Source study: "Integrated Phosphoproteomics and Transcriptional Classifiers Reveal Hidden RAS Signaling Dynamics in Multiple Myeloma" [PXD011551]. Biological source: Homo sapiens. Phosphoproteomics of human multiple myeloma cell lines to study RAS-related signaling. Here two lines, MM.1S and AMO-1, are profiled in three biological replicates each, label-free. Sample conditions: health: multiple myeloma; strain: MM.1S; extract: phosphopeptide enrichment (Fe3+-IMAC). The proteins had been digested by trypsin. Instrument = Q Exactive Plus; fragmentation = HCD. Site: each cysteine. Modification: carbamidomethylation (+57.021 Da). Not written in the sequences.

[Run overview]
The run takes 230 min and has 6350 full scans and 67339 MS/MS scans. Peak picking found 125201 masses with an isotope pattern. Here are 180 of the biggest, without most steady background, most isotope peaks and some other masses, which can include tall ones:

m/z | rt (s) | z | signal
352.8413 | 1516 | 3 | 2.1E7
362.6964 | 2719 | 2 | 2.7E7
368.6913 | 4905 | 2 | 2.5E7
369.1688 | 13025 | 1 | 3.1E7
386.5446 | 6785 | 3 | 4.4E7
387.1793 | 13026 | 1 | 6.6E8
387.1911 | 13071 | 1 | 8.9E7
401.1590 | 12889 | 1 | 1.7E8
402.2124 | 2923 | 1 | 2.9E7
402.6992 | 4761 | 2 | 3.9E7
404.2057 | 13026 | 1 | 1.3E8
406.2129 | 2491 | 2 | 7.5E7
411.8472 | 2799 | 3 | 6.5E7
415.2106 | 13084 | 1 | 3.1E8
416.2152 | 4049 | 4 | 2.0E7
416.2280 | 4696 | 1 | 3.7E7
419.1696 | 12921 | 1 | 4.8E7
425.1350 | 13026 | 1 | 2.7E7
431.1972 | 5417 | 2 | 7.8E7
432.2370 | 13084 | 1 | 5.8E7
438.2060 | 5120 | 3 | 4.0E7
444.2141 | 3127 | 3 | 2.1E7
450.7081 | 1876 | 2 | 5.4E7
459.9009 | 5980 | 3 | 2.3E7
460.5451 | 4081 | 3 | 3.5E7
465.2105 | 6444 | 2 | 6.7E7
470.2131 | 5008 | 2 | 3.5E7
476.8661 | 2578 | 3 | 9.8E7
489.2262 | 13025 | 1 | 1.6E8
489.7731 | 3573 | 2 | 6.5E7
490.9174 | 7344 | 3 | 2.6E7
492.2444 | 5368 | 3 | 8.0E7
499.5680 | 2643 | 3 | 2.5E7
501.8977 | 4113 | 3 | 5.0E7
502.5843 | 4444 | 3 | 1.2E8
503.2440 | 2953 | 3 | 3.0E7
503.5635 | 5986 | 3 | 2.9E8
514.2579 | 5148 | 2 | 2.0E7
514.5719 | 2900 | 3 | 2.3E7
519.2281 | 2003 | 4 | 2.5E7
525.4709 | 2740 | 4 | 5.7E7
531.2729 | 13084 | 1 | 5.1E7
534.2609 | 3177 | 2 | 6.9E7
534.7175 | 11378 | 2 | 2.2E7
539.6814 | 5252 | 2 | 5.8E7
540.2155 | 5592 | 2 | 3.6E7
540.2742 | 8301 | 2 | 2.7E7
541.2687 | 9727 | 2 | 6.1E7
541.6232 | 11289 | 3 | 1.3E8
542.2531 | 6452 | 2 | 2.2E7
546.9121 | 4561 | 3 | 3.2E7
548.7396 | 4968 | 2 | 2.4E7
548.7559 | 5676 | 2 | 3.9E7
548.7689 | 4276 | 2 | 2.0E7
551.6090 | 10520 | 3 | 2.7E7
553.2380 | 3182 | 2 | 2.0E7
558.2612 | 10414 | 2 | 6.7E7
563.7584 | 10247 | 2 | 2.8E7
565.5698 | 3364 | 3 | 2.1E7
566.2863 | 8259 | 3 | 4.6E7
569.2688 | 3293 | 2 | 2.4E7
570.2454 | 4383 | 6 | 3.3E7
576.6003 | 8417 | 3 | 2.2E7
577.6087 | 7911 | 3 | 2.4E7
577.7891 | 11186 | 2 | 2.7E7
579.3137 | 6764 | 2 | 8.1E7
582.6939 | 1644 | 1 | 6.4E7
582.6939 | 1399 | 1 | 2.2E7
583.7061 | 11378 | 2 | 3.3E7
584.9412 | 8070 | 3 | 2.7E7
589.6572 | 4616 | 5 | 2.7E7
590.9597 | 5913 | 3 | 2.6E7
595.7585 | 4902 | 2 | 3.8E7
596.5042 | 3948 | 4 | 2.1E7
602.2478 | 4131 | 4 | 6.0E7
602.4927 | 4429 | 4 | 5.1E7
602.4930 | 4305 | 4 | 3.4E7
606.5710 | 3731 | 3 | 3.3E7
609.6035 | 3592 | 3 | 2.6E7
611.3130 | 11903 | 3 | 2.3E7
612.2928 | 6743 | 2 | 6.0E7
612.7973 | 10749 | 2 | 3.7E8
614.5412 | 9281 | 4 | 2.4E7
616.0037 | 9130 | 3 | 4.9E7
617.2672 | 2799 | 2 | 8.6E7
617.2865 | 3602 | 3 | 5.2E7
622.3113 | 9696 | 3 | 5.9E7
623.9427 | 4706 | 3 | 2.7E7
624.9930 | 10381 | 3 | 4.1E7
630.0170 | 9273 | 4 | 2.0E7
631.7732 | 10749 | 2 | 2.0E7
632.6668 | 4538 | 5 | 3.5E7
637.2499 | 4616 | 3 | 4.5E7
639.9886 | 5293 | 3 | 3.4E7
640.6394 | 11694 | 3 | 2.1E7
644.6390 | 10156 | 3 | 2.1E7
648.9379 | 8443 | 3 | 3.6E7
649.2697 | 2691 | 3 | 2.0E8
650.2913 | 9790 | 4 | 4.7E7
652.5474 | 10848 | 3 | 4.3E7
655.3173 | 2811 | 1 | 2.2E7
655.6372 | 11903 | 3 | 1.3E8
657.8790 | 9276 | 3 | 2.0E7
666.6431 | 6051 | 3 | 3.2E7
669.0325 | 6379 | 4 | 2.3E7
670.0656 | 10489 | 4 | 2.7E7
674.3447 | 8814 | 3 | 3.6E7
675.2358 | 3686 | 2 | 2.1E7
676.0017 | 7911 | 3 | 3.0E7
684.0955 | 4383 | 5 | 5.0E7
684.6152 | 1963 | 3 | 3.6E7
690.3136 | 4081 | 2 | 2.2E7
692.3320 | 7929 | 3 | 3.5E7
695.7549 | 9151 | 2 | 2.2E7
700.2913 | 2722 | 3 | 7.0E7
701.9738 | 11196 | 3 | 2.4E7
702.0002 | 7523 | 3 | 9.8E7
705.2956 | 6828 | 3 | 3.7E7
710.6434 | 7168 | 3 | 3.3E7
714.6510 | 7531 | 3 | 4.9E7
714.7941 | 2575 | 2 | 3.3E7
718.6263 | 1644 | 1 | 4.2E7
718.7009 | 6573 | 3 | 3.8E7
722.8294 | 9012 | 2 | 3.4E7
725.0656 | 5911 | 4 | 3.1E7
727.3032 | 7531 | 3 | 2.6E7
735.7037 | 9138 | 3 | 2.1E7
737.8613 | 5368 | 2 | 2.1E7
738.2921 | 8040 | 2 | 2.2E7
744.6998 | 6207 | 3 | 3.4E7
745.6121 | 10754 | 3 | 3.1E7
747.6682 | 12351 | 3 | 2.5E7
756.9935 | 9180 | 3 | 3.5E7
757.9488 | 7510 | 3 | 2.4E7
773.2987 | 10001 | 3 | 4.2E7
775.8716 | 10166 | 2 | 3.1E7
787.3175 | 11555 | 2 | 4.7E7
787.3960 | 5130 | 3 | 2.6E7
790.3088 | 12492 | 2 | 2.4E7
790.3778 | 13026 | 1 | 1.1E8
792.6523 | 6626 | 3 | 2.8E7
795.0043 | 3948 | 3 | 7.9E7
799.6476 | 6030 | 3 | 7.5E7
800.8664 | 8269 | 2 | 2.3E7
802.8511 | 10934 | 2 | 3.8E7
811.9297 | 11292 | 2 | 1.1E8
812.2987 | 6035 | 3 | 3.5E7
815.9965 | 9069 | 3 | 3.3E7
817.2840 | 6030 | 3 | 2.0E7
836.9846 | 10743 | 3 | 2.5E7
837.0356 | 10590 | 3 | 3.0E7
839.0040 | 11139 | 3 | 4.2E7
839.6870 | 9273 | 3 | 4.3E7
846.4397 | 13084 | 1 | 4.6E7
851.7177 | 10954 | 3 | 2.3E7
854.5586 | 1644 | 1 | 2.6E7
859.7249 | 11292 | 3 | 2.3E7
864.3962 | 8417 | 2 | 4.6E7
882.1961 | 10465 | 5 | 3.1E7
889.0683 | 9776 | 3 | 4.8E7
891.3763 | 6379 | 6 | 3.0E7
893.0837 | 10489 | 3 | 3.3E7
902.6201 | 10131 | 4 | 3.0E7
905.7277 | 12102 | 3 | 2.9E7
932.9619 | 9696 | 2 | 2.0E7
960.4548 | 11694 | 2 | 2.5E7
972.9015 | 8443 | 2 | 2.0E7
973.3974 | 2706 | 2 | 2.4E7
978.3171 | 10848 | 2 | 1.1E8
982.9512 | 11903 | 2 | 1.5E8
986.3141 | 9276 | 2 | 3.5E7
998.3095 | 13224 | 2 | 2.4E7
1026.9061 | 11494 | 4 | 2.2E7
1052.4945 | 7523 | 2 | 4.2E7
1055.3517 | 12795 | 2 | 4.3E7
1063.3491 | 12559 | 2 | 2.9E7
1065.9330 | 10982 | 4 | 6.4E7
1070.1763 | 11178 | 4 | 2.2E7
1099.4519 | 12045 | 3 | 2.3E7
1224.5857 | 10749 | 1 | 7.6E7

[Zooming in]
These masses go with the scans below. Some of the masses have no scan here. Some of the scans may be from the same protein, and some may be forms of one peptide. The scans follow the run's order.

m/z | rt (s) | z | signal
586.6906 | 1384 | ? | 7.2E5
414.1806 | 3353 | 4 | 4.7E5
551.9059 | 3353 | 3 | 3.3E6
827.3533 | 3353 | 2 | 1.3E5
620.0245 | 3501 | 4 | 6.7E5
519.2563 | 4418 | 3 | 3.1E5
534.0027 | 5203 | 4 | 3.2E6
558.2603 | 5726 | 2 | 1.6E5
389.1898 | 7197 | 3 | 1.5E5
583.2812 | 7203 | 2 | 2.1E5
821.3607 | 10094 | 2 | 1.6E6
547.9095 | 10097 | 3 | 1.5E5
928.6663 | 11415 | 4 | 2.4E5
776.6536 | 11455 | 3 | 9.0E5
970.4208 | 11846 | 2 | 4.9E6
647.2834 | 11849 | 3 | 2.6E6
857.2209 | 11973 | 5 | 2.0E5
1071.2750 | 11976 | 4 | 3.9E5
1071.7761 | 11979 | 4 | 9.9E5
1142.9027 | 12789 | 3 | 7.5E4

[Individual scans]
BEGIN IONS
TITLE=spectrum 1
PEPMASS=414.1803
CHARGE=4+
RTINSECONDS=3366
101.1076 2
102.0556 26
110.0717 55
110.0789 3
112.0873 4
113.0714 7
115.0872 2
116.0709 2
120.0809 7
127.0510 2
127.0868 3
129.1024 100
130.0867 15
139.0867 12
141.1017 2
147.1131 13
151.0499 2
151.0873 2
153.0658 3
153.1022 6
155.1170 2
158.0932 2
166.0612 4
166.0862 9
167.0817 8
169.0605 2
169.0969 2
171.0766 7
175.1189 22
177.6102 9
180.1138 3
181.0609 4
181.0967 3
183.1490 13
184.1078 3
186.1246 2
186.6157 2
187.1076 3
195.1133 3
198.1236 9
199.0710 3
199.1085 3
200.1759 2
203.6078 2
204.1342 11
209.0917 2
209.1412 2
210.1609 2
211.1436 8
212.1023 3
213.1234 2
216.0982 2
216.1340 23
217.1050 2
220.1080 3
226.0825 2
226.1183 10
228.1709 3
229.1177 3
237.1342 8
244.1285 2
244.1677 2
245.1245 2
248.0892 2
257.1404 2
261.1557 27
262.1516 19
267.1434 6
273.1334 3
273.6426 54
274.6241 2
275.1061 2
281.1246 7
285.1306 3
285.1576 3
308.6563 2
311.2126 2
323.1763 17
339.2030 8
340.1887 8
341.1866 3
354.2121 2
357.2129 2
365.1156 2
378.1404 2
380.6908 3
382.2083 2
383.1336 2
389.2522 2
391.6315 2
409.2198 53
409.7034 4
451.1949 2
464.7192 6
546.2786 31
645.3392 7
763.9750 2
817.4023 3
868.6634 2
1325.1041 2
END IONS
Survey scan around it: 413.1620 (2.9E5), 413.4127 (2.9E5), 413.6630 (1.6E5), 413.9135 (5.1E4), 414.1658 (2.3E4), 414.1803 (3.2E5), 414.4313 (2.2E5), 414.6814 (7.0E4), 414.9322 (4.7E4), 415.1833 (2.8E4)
Candidate: SKS(ph)PNNEGDVHFSR
Match probability: 0.95
Source protein: Zinc finger and BTB domain-containing protein 38 (ZBTB38, Q8NAP3)
Fragment assignments:
y1 175.1189
y2 262.1516
y3 409.2198
y4 546.2786
y4²⁺ 273.6426
y5 645.3392
y5²⁺ 323.1763
y6²⁺ 380.6908
y7 817.4023
y7³⁺ 273.1334
b2 216.1340
b3 383.1336
y1-NH3 158.0932
y2-NH3 245.1245
y8-H2O²⁺ 464.7192
b2-H2O 198.1236
b2-NH3 199.1085
b3-H3PO4 285.1576
b4-H3PO4 382.2083
PN-CO internal 184.1078
VH-CO internal 209.1412
PN internal 212.1023
VH internal 237.1342
immonium K 101.1076
immonium E 102.0556
immonium H 110.0717
immonium R-NH3 112.0873
immonium F 120.0809

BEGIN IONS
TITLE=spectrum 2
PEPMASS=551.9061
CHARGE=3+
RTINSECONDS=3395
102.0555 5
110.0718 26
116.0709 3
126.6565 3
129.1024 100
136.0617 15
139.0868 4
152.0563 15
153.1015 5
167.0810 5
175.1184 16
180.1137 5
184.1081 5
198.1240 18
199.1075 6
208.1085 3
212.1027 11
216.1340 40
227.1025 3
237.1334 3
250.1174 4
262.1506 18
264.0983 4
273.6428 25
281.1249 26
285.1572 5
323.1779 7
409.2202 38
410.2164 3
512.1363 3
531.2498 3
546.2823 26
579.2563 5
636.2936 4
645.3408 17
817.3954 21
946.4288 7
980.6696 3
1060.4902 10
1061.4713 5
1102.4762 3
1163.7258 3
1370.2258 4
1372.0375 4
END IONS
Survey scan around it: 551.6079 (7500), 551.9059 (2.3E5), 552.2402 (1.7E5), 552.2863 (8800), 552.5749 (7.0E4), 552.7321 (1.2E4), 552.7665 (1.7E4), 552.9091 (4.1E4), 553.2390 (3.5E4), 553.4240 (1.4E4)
The same neutral mass as scan 1, in a different charge state and at about the same time. The peaks in common include that scan's y1, y2, y3, y4, y4²⁺, y5, y5²⁺ and y7.
Candidate: SKS(ph)PNNEGDVHFSR
Match probability: 0.90
Alternatives: S(ph)KSPNNEGDVHFSR (0.05)
Source protein: Zinc finger and BTB domain-containing protein 38 (ZBTB38, Q8NAP3)
Fragment assignments, taking the likeliest candidate:
y1 175.1184
y2 262.1506
y3 409.2202
y4 546.2823
y4²⁺ 273.6428
y5 645.3408
y5²⁺ 323.1779
y7 817.3954
y8 946.4288
y9 1060.4902
y11²⁺ 636.2936
b2 216.1340
y10-NH3²⁺ 579.2563
b2-H2O 198.1240
b2-NH3 199.1075
b3-H3PO4 285.1572
PN-CO internal 184.1081
PN internal 212.1027
VH internal 237.1334
immonium E 102.0555
immonium H 110.0718

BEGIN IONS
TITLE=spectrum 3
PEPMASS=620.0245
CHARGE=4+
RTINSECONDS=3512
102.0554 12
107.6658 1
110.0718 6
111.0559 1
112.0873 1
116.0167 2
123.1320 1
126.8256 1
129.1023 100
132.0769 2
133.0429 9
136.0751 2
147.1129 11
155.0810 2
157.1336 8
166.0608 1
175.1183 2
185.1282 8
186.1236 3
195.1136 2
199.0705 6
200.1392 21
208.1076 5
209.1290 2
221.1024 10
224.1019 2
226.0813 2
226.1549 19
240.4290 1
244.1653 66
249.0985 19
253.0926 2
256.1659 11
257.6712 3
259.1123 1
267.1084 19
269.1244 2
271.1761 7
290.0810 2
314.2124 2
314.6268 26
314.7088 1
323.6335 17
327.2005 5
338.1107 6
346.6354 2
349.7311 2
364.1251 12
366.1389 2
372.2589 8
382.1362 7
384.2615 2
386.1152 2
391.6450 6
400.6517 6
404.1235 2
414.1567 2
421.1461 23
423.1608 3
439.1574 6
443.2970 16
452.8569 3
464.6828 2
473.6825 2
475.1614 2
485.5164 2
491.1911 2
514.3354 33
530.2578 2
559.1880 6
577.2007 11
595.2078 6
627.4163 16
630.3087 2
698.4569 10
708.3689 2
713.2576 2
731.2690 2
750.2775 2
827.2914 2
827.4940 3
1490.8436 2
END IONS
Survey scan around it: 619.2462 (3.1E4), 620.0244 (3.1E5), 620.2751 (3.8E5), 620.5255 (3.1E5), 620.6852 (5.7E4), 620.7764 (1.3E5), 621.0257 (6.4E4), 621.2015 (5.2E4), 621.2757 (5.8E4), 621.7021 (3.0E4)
Candidate: EHDGSS(ph)PGNTGKENCEALAAKPK
Match probability: 0.80
Alternatives: EHDGS(ph)SPGNTGKENCEALAAKPK (0.20)
Source protein: Zinc finger and BTB domain-containing protein 38 (ZBTB38, Q8NAP3)
Fragment assignments, taking the likeliest candidate:
y1 147.1129
y2 244.1653
y3 372.2589
y4 443.2970
y5 514.3354
y5²⁺ 257.6712
y6 627.4163
y6²⁺ 314.2124
y7 698.4569
y7²⁺ 349.7311
y8 827.4940
y13²⁺ 708.3689
b2 267.1084
b3 382.1362
b4 439.1574
y1-H2O 129.1023
y2-H2O 226.1549
b2-H2O 249.0985
b3-H2O 364.1251
b4-H2O 421.1461
b6-H3PO4 595.2078
b7-H3PO4²⁺ 346.6354
a1 102.0554
PG internal 155.0810
AL-CO internal 157.1336
AL internal 185.1282
GK internal 186.1236
AK internal 200.1392
HD internal 253.0926
ALA internal 256.1659
PGN internal 269.1244
AAK internal 271.1761
CE internal 290.0810
ALAA internal 327.2005
LAAK internal 384.2615
ENC-H2O internal 386.1152
ENC internal 404.1235
NCEA internal 475.1614
immonium H 110.0718
immonium C(cam) 133.0429

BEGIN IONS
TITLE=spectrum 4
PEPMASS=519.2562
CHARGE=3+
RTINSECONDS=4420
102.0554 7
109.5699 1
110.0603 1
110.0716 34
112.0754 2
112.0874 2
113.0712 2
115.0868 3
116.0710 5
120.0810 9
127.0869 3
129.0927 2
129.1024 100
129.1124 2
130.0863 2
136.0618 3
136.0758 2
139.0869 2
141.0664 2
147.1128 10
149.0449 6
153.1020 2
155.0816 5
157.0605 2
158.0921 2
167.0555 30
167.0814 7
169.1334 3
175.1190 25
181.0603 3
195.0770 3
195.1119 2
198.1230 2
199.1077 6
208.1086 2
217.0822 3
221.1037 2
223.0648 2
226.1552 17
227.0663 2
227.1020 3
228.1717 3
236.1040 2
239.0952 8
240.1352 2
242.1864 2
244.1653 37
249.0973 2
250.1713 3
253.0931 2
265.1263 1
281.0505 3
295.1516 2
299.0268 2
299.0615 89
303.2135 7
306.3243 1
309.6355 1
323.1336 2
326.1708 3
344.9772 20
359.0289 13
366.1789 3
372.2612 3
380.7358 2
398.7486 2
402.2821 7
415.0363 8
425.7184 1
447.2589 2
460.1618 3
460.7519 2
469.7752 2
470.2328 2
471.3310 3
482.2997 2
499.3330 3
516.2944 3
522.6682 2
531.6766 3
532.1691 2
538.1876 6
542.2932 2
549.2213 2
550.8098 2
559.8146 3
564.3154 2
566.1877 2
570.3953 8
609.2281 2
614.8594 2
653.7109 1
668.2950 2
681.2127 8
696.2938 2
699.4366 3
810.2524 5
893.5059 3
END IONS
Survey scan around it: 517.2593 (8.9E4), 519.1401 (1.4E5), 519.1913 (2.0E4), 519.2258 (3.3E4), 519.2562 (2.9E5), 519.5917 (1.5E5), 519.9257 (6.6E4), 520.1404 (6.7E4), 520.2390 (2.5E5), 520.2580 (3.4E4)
Candidate: IKS(ph)S(ph)PSPEVVKPK
Match probability: 0.45
Alternatives: IKSS(ph)PS(ph)PEVVKPK (0.25); IKS(ph)SPS(ph)PEVVKPK (0.20)
Source protein: Probable JmjC domain-containing histone demethylation protein 2C (JMJD1C, Q15652)
Fragment assignments, taking the likeliest candidate:
y1 147.1128
y2 244.1653
y3 372.2612
y4 471.3310
y5 570.3953
y6 699.4366
y7²⁺ 398.7486
b2 242.1864
y1-H2O 129.1024
y1-NH3 130.0863
y2-H2O 226.1552
immonium E 102.0554

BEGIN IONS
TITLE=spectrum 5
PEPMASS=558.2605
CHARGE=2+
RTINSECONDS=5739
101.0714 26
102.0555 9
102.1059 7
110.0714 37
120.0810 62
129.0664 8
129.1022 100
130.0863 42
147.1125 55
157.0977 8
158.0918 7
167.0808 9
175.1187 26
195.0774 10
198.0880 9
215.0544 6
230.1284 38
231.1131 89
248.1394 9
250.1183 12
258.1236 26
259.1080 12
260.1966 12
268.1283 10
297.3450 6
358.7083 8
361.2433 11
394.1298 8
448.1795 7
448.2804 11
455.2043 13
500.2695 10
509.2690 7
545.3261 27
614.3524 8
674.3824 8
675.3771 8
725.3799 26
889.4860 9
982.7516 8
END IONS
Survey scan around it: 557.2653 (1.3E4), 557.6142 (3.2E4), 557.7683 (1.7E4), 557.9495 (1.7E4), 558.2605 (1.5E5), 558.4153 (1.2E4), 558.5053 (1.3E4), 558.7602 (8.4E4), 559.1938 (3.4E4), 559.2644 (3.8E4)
Candidate: QFQS(ph)PSTLK
Match probability: 0.99
Source protein: Zinc finger and BTB domain-containing protein 38 (ZBTB38, Q8NAP3)
Fragment assignments:
y1 147.1125
y2 260.1966
y3 361.2433
y4 448.2804
y5 545.3261
y1-H2O 129.1022
y1-NH3 130.0863
y6-H3PO4 614.3524
b2-H2O 258.1236
b2-NH3 259.1080
a1 101.0714
a2 248.1394
prec-H3PO4²⁺ 509.2690
immonium F 120.0810

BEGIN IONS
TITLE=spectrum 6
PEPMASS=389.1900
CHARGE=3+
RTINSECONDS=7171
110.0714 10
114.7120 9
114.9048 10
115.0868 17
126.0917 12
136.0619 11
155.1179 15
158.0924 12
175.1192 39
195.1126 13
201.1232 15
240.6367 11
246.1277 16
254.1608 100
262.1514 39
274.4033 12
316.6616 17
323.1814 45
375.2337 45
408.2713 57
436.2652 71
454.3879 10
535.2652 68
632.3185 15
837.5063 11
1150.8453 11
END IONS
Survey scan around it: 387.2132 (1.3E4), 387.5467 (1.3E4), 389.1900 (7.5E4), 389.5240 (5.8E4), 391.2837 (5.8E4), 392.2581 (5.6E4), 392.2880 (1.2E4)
Candidate: RPS(ph)LPCISR
Match probability: 0.99
Source protein: cGMP-inhibited 3',5'-cyclic phosphodiesterase 3B (PDE3B, Q13370)
Fragment assignments:
y1 175.1192
y2 262.1514
y3 375.2337
y4 535.2652
y5 632.3185
y5²⁺ 316.6616
b2 254.1608
y1-NH3 158.0924
b3-H3PO4 323.1814
b4-H3PO4 436.2652
IS internal 201.1232

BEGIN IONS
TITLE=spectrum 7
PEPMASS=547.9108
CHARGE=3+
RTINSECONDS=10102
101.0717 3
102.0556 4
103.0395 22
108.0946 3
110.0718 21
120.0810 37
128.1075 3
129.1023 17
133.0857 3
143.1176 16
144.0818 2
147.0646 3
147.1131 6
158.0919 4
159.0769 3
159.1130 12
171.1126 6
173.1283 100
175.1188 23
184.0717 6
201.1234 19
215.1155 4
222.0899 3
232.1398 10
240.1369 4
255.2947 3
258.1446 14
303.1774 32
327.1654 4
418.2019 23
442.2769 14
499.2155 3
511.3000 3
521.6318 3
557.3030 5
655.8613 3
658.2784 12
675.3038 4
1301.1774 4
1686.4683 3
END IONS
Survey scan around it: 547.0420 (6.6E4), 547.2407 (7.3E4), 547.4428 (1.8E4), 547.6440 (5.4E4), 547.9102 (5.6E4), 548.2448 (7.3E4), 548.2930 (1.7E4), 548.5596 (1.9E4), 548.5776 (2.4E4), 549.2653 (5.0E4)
Candidate: SLGLSLS(ph)GGDQEDAGR
Match probability: 0.60
Alternatives: SLGLS(ph)LSGGDQEDAGR (0.30)
Source protein: N-acetyl-D-glucosamine kinase (NAGK, Q9UJ70)
Fragment assignments, taking the likeliest candidate:
y1 175.1188
y2 232.1398
y3 303.1774
y4 418.2019
y6 675.3038
b2 201.1234
b3 258.1446
y1-NH3 158.0919
y2-NH3 215.1155
y6-NH3 658.2784
b3-H2O 240.1369
a2 173.1283
LG-CO internal 143.1176
LG internal 171.1126
immonium Q 101.0717
immonium E 102.0556

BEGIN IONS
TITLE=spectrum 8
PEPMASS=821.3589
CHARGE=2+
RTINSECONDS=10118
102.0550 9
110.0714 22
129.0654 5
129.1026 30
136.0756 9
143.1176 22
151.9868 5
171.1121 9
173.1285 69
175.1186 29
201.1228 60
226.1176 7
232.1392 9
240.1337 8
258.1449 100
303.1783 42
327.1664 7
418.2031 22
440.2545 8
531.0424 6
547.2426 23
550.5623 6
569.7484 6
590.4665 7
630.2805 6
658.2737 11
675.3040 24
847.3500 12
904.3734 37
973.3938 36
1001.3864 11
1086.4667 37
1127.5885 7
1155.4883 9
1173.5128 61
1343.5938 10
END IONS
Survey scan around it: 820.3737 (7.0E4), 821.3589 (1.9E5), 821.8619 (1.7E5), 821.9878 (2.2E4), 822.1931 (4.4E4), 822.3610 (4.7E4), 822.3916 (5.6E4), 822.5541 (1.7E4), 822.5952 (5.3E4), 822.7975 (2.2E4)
Candidate: SLGLSLS(ph)GGDQEDAGR
Match probability: 0.99
Source protein: N-acetyl-D-glucosamine kinase (NAGK, Q9UJ70)
Fragment assignments:
y1 175.1186
y2 232.1392
y3 303.1783
y4 418.2031
y5 547.2426
y6 675.3040
y8 847.3500
y9 904.3734
b2 201.1228
b3 258.1449
y6-NH3 658.2737
y10-H3PO4 973.3938
y12-H3PO4 1173.5128
b3-H2O 240.1337
a2 173.1285
AG internal 129.0654
LG-CO internal 143.1176
LG internal 171.1121
immonium E 102.0550

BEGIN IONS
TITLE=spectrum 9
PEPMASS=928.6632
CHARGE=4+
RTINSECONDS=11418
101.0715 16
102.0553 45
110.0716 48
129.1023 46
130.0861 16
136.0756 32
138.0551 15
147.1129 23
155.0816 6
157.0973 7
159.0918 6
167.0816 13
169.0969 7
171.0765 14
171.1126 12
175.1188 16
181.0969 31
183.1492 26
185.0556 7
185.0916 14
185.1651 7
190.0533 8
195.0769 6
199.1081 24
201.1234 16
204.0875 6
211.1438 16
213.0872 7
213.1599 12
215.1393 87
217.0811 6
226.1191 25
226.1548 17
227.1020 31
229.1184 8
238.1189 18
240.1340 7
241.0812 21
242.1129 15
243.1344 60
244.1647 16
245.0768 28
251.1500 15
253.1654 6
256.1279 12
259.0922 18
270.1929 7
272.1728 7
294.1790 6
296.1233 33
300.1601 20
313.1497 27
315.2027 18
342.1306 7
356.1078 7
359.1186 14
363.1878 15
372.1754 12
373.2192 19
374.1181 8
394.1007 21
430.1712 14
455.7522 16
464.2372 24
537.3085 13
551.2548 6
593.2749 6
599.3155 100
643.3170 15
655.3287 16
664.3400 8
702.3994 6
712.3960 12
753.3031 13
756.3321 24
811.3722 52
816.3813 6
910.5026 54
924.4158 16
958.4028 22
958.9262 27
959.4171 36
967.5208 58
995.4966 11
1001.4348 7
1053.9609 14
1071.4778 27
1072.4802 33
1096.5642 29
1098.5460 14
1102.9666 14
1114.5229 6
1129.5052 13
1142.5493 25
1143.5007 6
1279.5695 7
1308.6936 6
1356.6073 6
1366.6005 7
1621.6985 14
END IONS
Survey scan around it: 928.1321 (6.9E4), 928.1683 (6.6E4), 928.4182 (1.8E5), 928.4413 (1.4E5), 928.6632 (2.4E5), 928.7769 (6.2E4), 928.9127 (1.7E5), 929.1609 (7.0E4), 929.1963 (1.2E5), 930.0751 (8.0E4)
Candidate: IEEDN(deam)LTYQHLLPES(ph)PEPSASHALSDYETSEK with an M+1 precursor
Match probability: 0.65
Alternatives: IEEDNLTYQ(deam)HLLPES(ph)PEPSASHALSDYETSEK with an M+1 precursor (0.15); IEEDNLTYQHLLPES(ph)PEPSASHALSDYETSEK with an M+2 precursor (0.10)
Source protein: CDK5 regulatory subunit-associated protein 2 (CDK5RAP2, Q96SN8)
Fragment assignments, taking the likeliest candidate:
y1 147.1129
y3 363.1878
y4 464.2372
y5 593.2749
y6 756.3321
y8 958.4028
y9 1071.4778
y11 1279.5695
y12 1366.6005
y15²⁺ 811.3722
y17²⁺ 924.4158
b2 243.1344
b3 372.1754
y1-H2O 129.1023
y1-NH3 130.0861
y18-H3PO4²⁺ 958.9262
a2 215.1393
PSA-H2O internal 238.1189
PSA internal 256.1279
EED-H2O internal 356.1078
EED internal 374.1181
PES(ph) internal 394.1007
PSASHA internal 551.2548
immonium Q 101.0715
immonium E 102.0553
immonium H 110.0716
immonium Y 136.0756
y9 iso1 1072.4802

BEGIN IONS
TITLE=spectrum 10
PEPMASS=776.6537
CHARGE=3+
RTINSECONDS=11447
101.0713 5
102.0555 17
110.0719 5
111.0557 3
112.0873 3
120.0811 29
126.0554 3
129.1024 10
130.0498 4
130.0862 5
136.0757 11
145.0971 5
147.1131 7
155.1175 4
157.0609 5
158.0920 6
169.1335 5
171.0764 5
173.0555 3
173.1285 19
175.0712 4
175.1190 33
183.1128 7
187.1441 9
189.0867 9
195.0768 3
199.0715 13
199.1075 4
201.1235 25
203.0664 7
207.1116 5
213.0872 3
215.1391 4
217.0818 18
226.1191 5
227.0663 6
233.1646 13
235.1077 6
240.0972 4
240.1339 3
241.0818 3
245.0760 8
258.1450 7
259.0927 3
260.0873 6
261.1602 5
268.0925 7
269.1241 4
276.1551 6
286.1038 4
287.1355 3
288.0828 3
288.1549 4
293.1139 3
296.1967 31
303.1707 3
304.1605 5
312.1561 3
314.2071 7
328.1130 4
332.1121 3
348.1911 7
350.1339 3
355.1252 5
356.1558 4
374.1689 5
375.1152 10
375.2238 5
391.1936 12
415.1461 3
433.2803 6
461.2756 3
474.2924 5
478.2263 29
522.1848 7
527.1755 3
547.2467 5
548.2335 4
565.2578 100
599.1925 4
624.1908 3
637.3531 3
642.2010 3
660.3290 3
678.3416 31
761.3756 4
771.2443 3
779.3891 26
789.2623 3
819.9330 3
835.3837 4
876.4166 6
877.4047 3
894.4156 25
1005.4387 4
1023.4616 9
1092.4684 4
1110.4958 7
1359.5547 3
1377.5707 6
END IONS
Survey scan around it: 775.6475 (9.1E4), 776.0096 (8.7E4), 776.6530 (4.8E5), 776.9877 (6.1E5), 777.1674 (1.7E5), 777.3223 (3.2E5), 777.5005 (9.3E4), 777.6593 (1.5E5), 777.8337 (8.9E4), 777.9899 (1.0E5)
Candidate: LSLFSDGDS(ph)SESEDTLSSSER
Match probability: 0.45
Alternatives: LSLFSDGDSS(ph)ESEDTLSSSER (0.45)
Source protein: Serine/threonine-protein kinase VRK3 (VRK3, Q8IV63)
Fragment assignments, taking the likeliest candidate:
y1 175.1190
y2 304.1605
y3 391.1936
y4 478.2263
y5 565.2578
y6 678.3416
y7 779.3891
y8 894.4156
y9 1023.4616
y10 1110.4958
b2 201.1235
b3 314.2071
b4 461.2756
b8 835.3837
y1-NH3 158.0920
y2-NH3 287.1355
y3-NH3 374.1689
y5-H2O 547.2467
y5-NH3 548.2335
y6-H2O 660.3290
y7-H2O 761.3756
b2-H2O 183.1128
b3-H2O 296.1967
a2 173.1285
a4 433.2803
SS-H2O internal 157.0609
DG internal 173.0555
SS internal 175.0712
TL-CO internal 187.1441
SE-CO internal 189.0867
SE-H2O internal 199.0715
SD internal 203.0664
FS-CO internal 207.1116
TL internal 215.1391
SE internal 217.0818
ED-H2O internal 227.0663
LF-CO internal 233.1646
FS internal 235.1077
ED internal 245.0760
SDG internal 260.0873
LF internal 261.1602
DGD internal 288.0828
LSS internal 288.1549
SLF internal 348.1911
FSD internal 350.1339
SDGD internal 375.1152
immonium E 102.0555
immonium R-NH3 112.0873
immonium F 120.0811

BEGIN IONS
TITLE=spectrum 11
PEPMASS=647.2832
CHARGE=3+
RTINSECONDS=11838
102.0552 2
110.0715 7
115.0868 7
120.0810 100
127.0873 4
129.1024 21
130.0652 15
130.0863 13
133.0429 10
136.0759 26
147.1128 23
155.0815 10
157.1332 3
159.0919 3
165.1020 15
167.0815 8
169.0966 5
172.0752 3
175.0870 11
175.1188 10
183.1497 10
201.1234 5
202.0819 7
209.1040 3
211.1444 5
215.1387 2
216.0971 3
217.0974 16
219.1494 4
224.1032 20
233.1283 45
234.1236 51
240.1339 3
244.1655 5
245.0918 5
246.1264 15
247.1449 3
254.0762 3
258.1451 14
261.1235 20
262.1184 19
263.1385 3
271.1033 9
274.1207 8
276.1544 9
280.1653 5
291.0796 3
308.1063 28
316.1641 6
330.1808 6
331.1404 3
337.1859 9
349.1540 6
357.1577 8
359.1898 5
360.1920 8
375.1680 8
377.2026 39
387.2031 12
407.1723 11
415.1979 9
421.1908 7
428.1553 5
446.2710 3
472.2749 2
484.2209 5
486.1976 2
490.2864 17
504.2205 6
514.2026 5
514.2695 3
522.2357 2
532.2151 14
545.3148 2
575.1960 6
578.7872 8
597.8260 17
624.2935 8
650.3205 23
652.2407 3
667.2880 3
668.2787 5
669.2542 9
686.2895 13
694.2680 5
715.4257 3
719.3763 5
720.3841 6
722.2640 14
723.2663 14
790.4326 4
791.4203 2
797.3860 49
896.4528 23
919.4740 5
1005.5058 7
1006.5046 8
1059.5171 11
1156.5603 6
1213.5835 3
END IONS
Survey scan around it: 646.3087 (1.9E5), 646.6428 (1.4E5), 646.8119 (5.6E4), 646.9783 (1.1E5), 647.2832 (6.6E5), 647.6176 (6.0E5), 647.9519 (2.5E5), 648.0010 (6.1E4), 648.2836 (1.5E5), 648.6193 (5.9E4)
Candidate: NFSNS(ph)PGPYVFCITEK
Match probability: 0.95
Source protein: Zinc finger and BTB domain-containing protein 38 (ZBTB38, Q8NAP3)
Fragment assignments:
y1 147.1128
y2 276.1544
y3 377.2026
y4 490.2864
y5 650.3205
y6 797.3860
y7 896.4528
y8 1059.5171
y9 1156.5603
y9²⁺ 578.7872
y10 1213.5835
b2 262.1184
b3 349.1540
y1-H2O 129.1024
y1-NH3 130.0863
y2-H2O 258.1451
y3-H2O 359.1898
y4-H2O 472.2749
b2-NH3 245.0918
b3-H2O 331.1404
b5-H3PO4 532.2151
b7-H3PO4 686.2895
a2 234.1236
PG-CO internal 127.0873
PG internal 155.0815
SN internal 202.0819
IT internal 215.1387
VF-CO internal 219.1494
PY-CO internal 233.1283
CI-CO internal 246.1264
VF internal 247.1449
PY internal 261.1235
YV internal 263.1385
CI internal 274.1207
FC internal 308.1063
CIT-H2O internal 357.1577
PYV internal 360.1920
CIT internal 375.1680
VFC internal 407.1723
PGPY internal 415.1979
FCI internal 421.1908
PGPYV internal 514.2695
FCIT internal 522.2357
PYVFC internal 667.2880
immonium E 102.0552
immonium F 120.0810
immonium C(cam) 133.0429
immonium Y 136.0759

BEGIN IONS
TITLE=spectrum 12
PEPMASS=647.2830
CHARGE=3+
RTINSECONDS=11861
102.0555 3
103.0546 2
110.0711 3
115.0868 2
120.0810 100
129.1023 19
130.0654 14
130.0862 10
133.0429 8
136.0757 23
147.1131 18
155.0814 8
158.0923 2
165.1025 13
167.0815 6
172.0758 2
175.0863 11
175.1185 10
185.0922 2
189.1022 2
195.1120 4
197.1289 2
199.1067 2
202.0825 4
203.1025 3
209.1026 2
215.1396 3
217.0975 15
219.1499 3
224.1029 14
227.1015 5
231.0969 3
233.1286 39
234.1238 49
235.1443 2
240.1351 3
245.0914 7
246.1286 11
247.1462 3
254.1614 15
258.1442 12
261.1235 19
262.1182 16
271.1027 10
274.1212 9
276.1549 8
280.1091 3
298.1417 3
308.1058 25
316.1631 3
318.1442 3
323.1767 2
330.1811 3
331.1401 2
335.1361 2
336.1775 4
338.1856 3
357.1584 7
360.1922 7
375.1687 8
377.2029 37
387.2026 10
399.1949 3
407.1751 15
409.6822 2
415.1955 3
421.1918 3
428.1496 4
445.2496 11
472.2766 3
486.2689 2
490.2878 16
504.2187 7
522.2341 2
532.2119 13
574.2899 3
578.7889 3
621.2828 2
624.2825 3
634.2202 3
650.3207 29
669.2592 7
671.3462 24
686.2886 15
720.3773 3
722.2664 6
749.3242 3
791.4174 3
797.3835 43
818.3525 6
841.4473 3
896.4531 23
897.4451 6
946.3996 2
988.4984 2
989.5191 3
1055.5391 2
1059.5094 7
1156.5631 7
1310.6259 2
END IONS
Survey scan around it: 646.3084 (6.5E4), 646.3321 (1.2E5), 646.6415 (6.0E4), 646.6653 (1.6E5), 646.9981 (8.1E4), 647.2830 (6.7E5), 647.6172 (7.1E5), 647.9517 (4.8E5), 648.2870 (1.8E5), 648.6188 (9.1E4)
The same precursor as scan 11 and at about the same time. The peaks in common include that scan's y3, y4, y5, y6, y7, y8, y9 and y9²⁺.
Candidate: NFSNS(ph)PGPYVFCITEK
Match probability: 0.90
Alternatives: NFS(ph)NSPGPYVFCITEK (0.10)
Source protein: Zinc finger and BTB domain-containing protein 38 (ZBTB38, Q8NAP3)
Fragment assignments, taking the likeliest candidate:
y1 147.1131
y2 276.1549
y3 377.2029
y3²⁺ 189.1022
y4 490.2878
y5 650.3207
y6 797.3835
y6²⁺ 399.1949
y7 896.4531
y8 1059.5094
y9 1156.5631
y9²⁺ 578.7889
y11 1310.6259
b2 262.1182
y1-H2O 129.1023
y1-NH3 130.0862
y2-H2O 258.1442
y4-H2O 472.2766
b2-NH3 245.0914
b3-H2O 331.1401
b5-H3PO4 532.2119
b7-H3PO4 686.2886
b9-H3PO4 946.3996
a2 234.1238
PG internal 155.0814
IT-H2O internal 197.1289
SN internal 202.0825
TE-CO internal 203.1025
IT internal 215.1396
TE internal 231.0969
PY-CO internal 233.1286
CI-CO internal 246.1286
PY internal 261.1235
CI internal 274.1212
FC-CO internal 280.1091
FC internal 308.1058
GPY internal 318.1442
CIT-H2O internal 357.1584
PYV internal 360.1922
CIT internal 375.1687
VFC internal 407.1751
PGPY internal 415.1955
FCI internal 421.1918
FCIT internal 522.2341
immonium E 102.0555
immonium F 120.0810
immonium C(cam) 133.0429
immonium Y 136.0757

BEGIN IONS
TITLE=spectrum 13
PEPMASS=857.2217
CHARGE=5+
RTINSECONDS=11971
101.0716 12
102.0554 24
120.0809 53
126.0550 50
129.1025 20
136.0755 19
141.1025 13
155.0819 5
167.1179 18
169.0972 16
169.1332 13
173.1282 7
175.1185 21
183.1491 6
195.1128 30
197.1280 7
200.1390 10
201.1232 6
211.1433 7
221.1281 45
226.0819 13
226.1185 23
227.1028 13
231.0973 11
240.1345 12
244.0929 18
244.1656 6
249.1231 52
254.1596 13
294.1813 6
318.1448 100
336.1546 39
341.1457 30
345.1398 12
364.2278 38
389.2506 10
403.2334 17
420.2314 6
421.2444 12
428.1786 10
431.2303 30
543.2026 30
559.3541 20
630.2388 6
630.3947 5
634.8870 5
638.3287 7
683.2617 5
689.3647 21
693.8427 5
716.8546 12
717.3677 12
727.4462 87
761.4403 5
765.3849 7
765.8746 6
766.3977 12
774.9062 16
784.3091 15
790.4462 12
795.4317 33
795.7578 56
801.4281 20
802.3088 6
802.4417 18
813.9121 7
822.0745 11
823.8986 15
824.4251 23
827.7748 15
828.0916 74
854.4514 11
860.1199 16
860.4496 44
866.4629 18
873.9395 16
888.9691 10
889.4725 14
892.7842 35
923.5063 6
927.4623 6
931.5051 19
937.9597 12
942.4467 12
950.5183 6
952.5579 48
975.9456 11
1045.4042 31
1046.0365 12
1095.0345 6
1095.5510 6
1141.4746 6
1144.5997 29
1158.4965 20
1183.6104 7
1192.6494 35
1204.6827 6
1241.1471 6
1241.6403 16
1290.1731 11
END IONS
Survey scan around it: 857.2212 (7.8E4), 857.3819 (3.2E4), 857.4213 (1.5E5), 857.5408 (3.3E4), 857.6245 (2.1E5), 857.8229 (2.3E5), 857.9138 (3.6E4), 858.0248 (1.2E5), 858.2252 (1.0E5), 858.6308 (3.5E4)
Candidate: TFSIPQDSDSATENIPPPPVSNLEVNQERS(ph)PQPAAVLTR
Match probability: 0.90
Source protein: Zinc finger and BTB domain-containing protein 38 (ZBTB38, Q8NAP3)
Fragment assignments:
y1 175.1185
y3 389.2506
y5 559.3541
y6 630.3947
y7 727.4462
y7²⁺ 364.2278
y9 952.5579
y11²⁺ 638.3287
y14²⁺ 823.8986
y16²⁺ 937.9597
y19²⁺ 1095.0345
y22²⁺ 1241.6403
y22³⁺ 828.0916
y23²⁺ 1290.1731
y23³⁺ 860.4496
y24³⁺ 892.7842
b2 249.1231
b3 336.1546
y12-H2O²⁺ 693.8427
y14-H3PO4²⁺ 774.9062
y16-H3PO4²⁺ 888.9691
y19-H3PO4²⁺ 1046.0365
y22-H3PO4²⁺ 1192.6494
y23-H3PO4²⁺ 1241.1471
b3-H2O 318.1448
b4-H2O 431.2303
a2 221.1281
PA-CO internal 141.1025
PP-CO internal 167.1179
PA internal 169.0972
PV-CO internal 169.1332
SI-CO internal 173.1282
IP-CO internal 183.1491
PP internal 195.1128
PV internal 197.1280
SI internal 201.1232
IP internal 211.1433
PQ internal 226.1185
TE internal 231.0973
PAA internal 240.1345
QD internal 244.0929
PPV internal 294.1813
PQD internal 341.1457
TEN internal 345.1398
PQDS internal 428.1786
PQDSD internal 543.2026
PQDSDS internal 630.2388
immonium Q 101.0716
immonium E 102.0554
immonium F 120.0809
y16-H3PO4²⁺ iso1 889.4725

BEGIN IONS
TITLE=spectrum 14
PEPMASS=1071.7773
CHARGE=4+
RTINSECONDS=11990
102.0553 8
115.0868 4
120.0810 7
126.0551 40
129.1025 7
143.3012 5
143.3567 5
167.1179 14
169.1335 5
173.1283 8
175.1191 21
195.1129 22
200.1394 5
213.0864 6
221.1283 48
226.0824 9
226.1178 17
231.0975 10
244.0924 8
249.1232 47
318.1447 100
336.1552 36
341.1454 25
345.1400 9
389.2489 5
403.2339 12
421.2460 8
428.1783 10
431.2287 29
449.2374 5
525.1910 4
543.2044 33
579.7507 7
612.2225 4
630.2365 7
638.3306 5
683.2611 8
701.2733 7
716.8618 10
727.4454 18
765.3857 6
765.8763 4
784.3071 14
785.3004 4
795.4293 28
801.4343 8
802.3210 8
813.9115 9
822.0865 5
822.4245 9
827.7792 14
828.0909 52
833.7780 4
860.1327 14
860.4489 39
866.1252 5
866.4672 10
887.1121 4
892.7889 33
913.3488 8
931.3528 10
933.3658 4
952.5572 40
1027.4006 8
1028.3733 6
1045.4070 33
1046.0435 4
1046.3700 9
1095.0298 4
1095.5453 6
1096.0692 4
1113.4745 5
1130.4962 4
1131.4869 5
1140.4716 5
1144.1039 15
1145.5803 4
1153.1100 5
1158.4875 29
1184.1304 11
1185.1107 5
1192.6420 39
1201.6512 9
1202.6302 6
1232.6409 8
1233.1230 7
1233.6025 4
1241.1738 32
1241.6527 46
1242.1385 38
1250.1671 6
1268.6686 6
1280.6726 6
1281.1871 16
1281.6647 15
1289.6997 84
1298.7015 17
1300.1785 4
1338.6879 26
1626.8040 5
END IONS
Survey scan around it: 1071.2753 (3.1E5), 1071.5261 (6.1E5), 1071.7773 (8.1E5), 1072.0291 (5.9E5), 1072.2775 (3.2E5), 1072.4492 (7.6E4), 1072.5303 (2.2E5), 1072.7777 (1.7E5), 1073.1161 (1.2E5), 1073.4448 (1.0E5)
Candidate: TFSIPQDSDSATENIPPPPVSNLEVNQERS(ph)PQPAAVLTR with an M+2 precursor
Match probability: 0.55
Alternatives: TFSIPQDSDSATENIPPPPVS(ph)NLEVNQERSPQPAAVLTR with an M+2 precursor (0.30); none of these (0.15)
Source protein: Zinc finger and BTB domain-containing protein 38 (ZBTB38, Q8NAP3)
Fragment assignments, taking the likeliest candidate:
y1 175.1191
y3 389.2489
y7 727.4454
y9 952.5572
y11²⁺ 638.3306
y19²⁺ 1095.0298
y22³⁺ 828.0909
y24²⁺ 1338.6879
y24³⁺ 892.7889
b2 249.1232
b3 336.1552
b4 449.2374
y19-H3PO4²⁺ 1046.0435
y21-H3PO4²⁺ 1144.1039
y22-H3PO4²⁺ 1192.6420
y22-NH3²⁺ 1233.1230
y23-H3PO4²⁺ 1241.1738
y24-H3PO4²⁺ 1289.6997
b3-H2O 318.1447
b4-H2O 431.2287
b11-H2O 1131.4869
a2 221.1283
a4 421.2460
PP-CO internal 167.1179
PP internal 195.1129
TE-H2O internal 213.0864
PQ internal 226.1178
TE internal 231.0975
QD internal 244.0924
PQD internal 341.1454
TEN internal 345.1400
PQDS internal 428.1783
PQDSD internal 543.2044
PQDSDS internal 630.2365
immonium E 102.0553
immonium F 120.0810

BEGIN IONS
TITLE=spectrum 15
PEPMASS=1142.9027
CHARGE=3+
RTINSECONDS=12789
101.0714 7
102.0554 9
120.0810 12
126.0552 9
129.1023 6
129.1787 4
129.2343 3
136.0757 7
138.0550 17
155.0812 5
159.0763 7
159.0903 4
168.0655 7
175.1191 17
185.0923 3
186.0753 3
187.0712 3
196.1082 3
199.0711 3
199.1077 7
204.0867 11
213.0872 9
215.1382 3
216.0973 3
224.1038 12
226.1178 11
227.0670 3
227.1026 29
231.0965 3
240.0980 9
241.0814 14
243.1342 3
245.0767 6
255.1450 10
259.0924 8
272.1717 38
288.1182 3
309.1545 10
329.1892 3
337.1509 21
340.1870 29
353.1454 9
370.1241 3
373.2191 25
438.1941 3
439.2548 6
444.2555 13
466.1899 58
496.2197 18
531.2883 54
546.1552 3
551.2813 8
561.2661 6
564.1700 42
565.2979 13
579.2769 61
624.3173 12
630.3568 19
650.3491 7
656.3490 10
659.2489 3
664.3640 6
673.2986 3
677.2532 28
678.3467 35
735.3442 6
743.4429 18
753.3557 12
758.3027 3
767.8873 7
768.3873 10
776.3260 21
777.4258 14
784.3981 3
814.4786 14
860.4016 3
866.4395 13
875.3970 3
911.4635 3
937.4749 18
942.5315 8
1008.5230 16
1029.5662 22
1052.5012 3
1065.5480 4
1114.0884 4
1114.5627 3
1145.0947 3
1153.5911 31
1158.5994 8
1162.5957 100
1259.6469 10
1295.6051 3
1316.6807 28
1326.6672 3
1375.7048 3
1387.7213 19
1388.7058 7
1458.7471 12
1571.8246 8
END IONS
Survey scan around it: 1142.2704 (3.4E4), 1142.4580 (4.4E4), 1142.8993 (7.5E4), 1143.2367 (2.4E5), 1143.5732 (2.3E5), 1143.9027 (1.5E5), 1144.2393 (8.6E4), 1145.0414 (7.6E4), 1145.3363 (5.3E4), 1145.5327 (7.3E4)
Candidate: (ac)-AGS(ph)PELVVLDPPWDKELAAGTESQALVSATPR
Match probability: 0.99
Source protein: Kinetochore-associated protein NSL1 homolog (NSL1, Q96IY1)
Fragment assignments:
y1 175.1191
y2 272.1717
y3 373.2191
y4 444.2555
y5 531.2883
y6 630.3568
y7 743.4429
y8 814.4786
y9 942.5315
y10 1029.5662
y11 1158.5994
y12 1259.6469
y13 1316.6807
y14 1387.7213
y15 1458.7471
y16 1571.8246
y20²⁺ 1065.5480
y21²⁺ 1114.0884
y22²⁺ 1162.5957
y26²⁺ 1375.7048
b5 564.1700
b6 677.2532
b7 776.3260
b8 875.3970
y2-NH3 255.1450
y22-H2O²⁺ 1153.5911
b3-H3PO4 240.0980
b4-H3PO4 337.1509
b5-H3PO4 466.1899
b5-H2O 546.1552
b6-H3PO4 579.2769
b6-H2O 659.2489
b7-H3PO4 678.3467
b7-H2O 758.3027
b8-H3PO4 777.4258
GT internal 159.0763
DP-CO internal 185.0923
TP internal 199.1077
DP internal 213.0872
EL-CO internal 215.1382
SQ internal 216.0973
PE internal 227.1026
TE internal 231.0965
EL internal 243.1342
GTE internal 288.1182
PEL internal 340.1870
PELV internal 439.2548
DPPW internal 496.2197
PPWDK internal 624.3173
PPWDKE internal 753.3557
immonium Q 101.0714
immonium E 102.0554
immonium W 159.0903

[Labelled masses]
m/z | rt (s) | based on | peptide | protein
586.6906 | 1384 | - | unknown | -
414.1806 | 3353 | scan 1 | SKS(ph)PNNEGDVHFSR | ZBTB38
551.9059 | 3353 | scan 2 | SKS(ph)PNNEGDVHFSR (site uncertain) | ZBTB38
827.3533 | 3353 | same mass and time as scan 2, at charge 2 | SKS(ph)PNNEGDVHFSR (site uncertain) | ZBTB38
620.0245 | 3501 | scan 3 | EHDGSS(ph)PGNTGKENCEALAAKPK (site uncertain) | ZBTB38
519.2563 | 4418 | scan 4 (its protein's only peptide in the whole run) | IKS(ph)S(ph)PSPEVVKPK (site uncertain) | JMJD1C (rests on one peptide)
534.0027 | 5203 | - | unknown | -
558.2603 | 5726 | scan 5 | QFQS(ph)PSTLK | ZBTB38
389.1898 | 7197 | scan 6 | RPS(ph)LPCISR | PDE3B
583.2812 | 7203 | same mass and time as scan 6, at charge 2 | RPS(ph)LPCISR | PDE3B
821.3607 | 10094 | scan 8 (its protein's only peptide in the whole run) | SLGLSLS(ph)GGDQEDAGR | NAGK (rests on one peptide)
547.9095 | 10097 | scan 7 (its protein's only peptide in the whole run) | SLGLSLS(ph)GGDQEDAGR (site uncertain) | NAGK (rests on one peptide)
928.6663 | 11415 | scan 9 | IEEDN(deam)LTYQHLLPES(ph)PEPSASHALSDYETSEK with an M+1 precursor (uncertain) | CDK5RAP2
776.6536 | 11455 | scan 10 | LSLFSDGDS(ph)SESEDTLSSSER (site uncertain) | VRK3
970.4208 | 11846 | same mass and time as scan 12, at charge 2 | NFSNS(ph)PGPYVFCITEK (site uncertain) | ZBTB38
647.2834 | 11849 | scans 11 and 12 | NFSNS(ph)PGPYVFCITEK | ZBTB38
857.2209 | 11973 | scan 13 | TFSIPQDSDSATENIPPPPVSNLEVNQERS(ph)PQPAAVLTR | ZBTB38
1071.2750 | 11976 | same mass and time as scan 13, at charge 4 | TFSIPQDSDSATENIPPPPVSNLEVNQERS(ph)PQPAAVLTR | ZBTB38
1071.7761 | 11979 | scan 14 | TFSIPQDSDSATENIPPPPVSNLEVNQERS(ph)PQPAAVLTR with an M+2 precursor (site uncertain) | ZBTB38
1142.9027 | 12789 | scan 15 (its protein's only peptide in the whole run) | (ac)-AGS(ph)PELVVLDPPWDKELAAGTESQALVSATPR | NSL1 (rests on one peptide)

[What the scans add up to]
- Scans 1, 2, 3, 5, 11, 12, 13 and 14: 5 peptides of Zinc finger and BTB domain-containing protein 38 (ZBTB38, Q8NAP3). These scans cover residues 126-141, 239-261, 268-320 and 1018-1026 of its 1195 residues.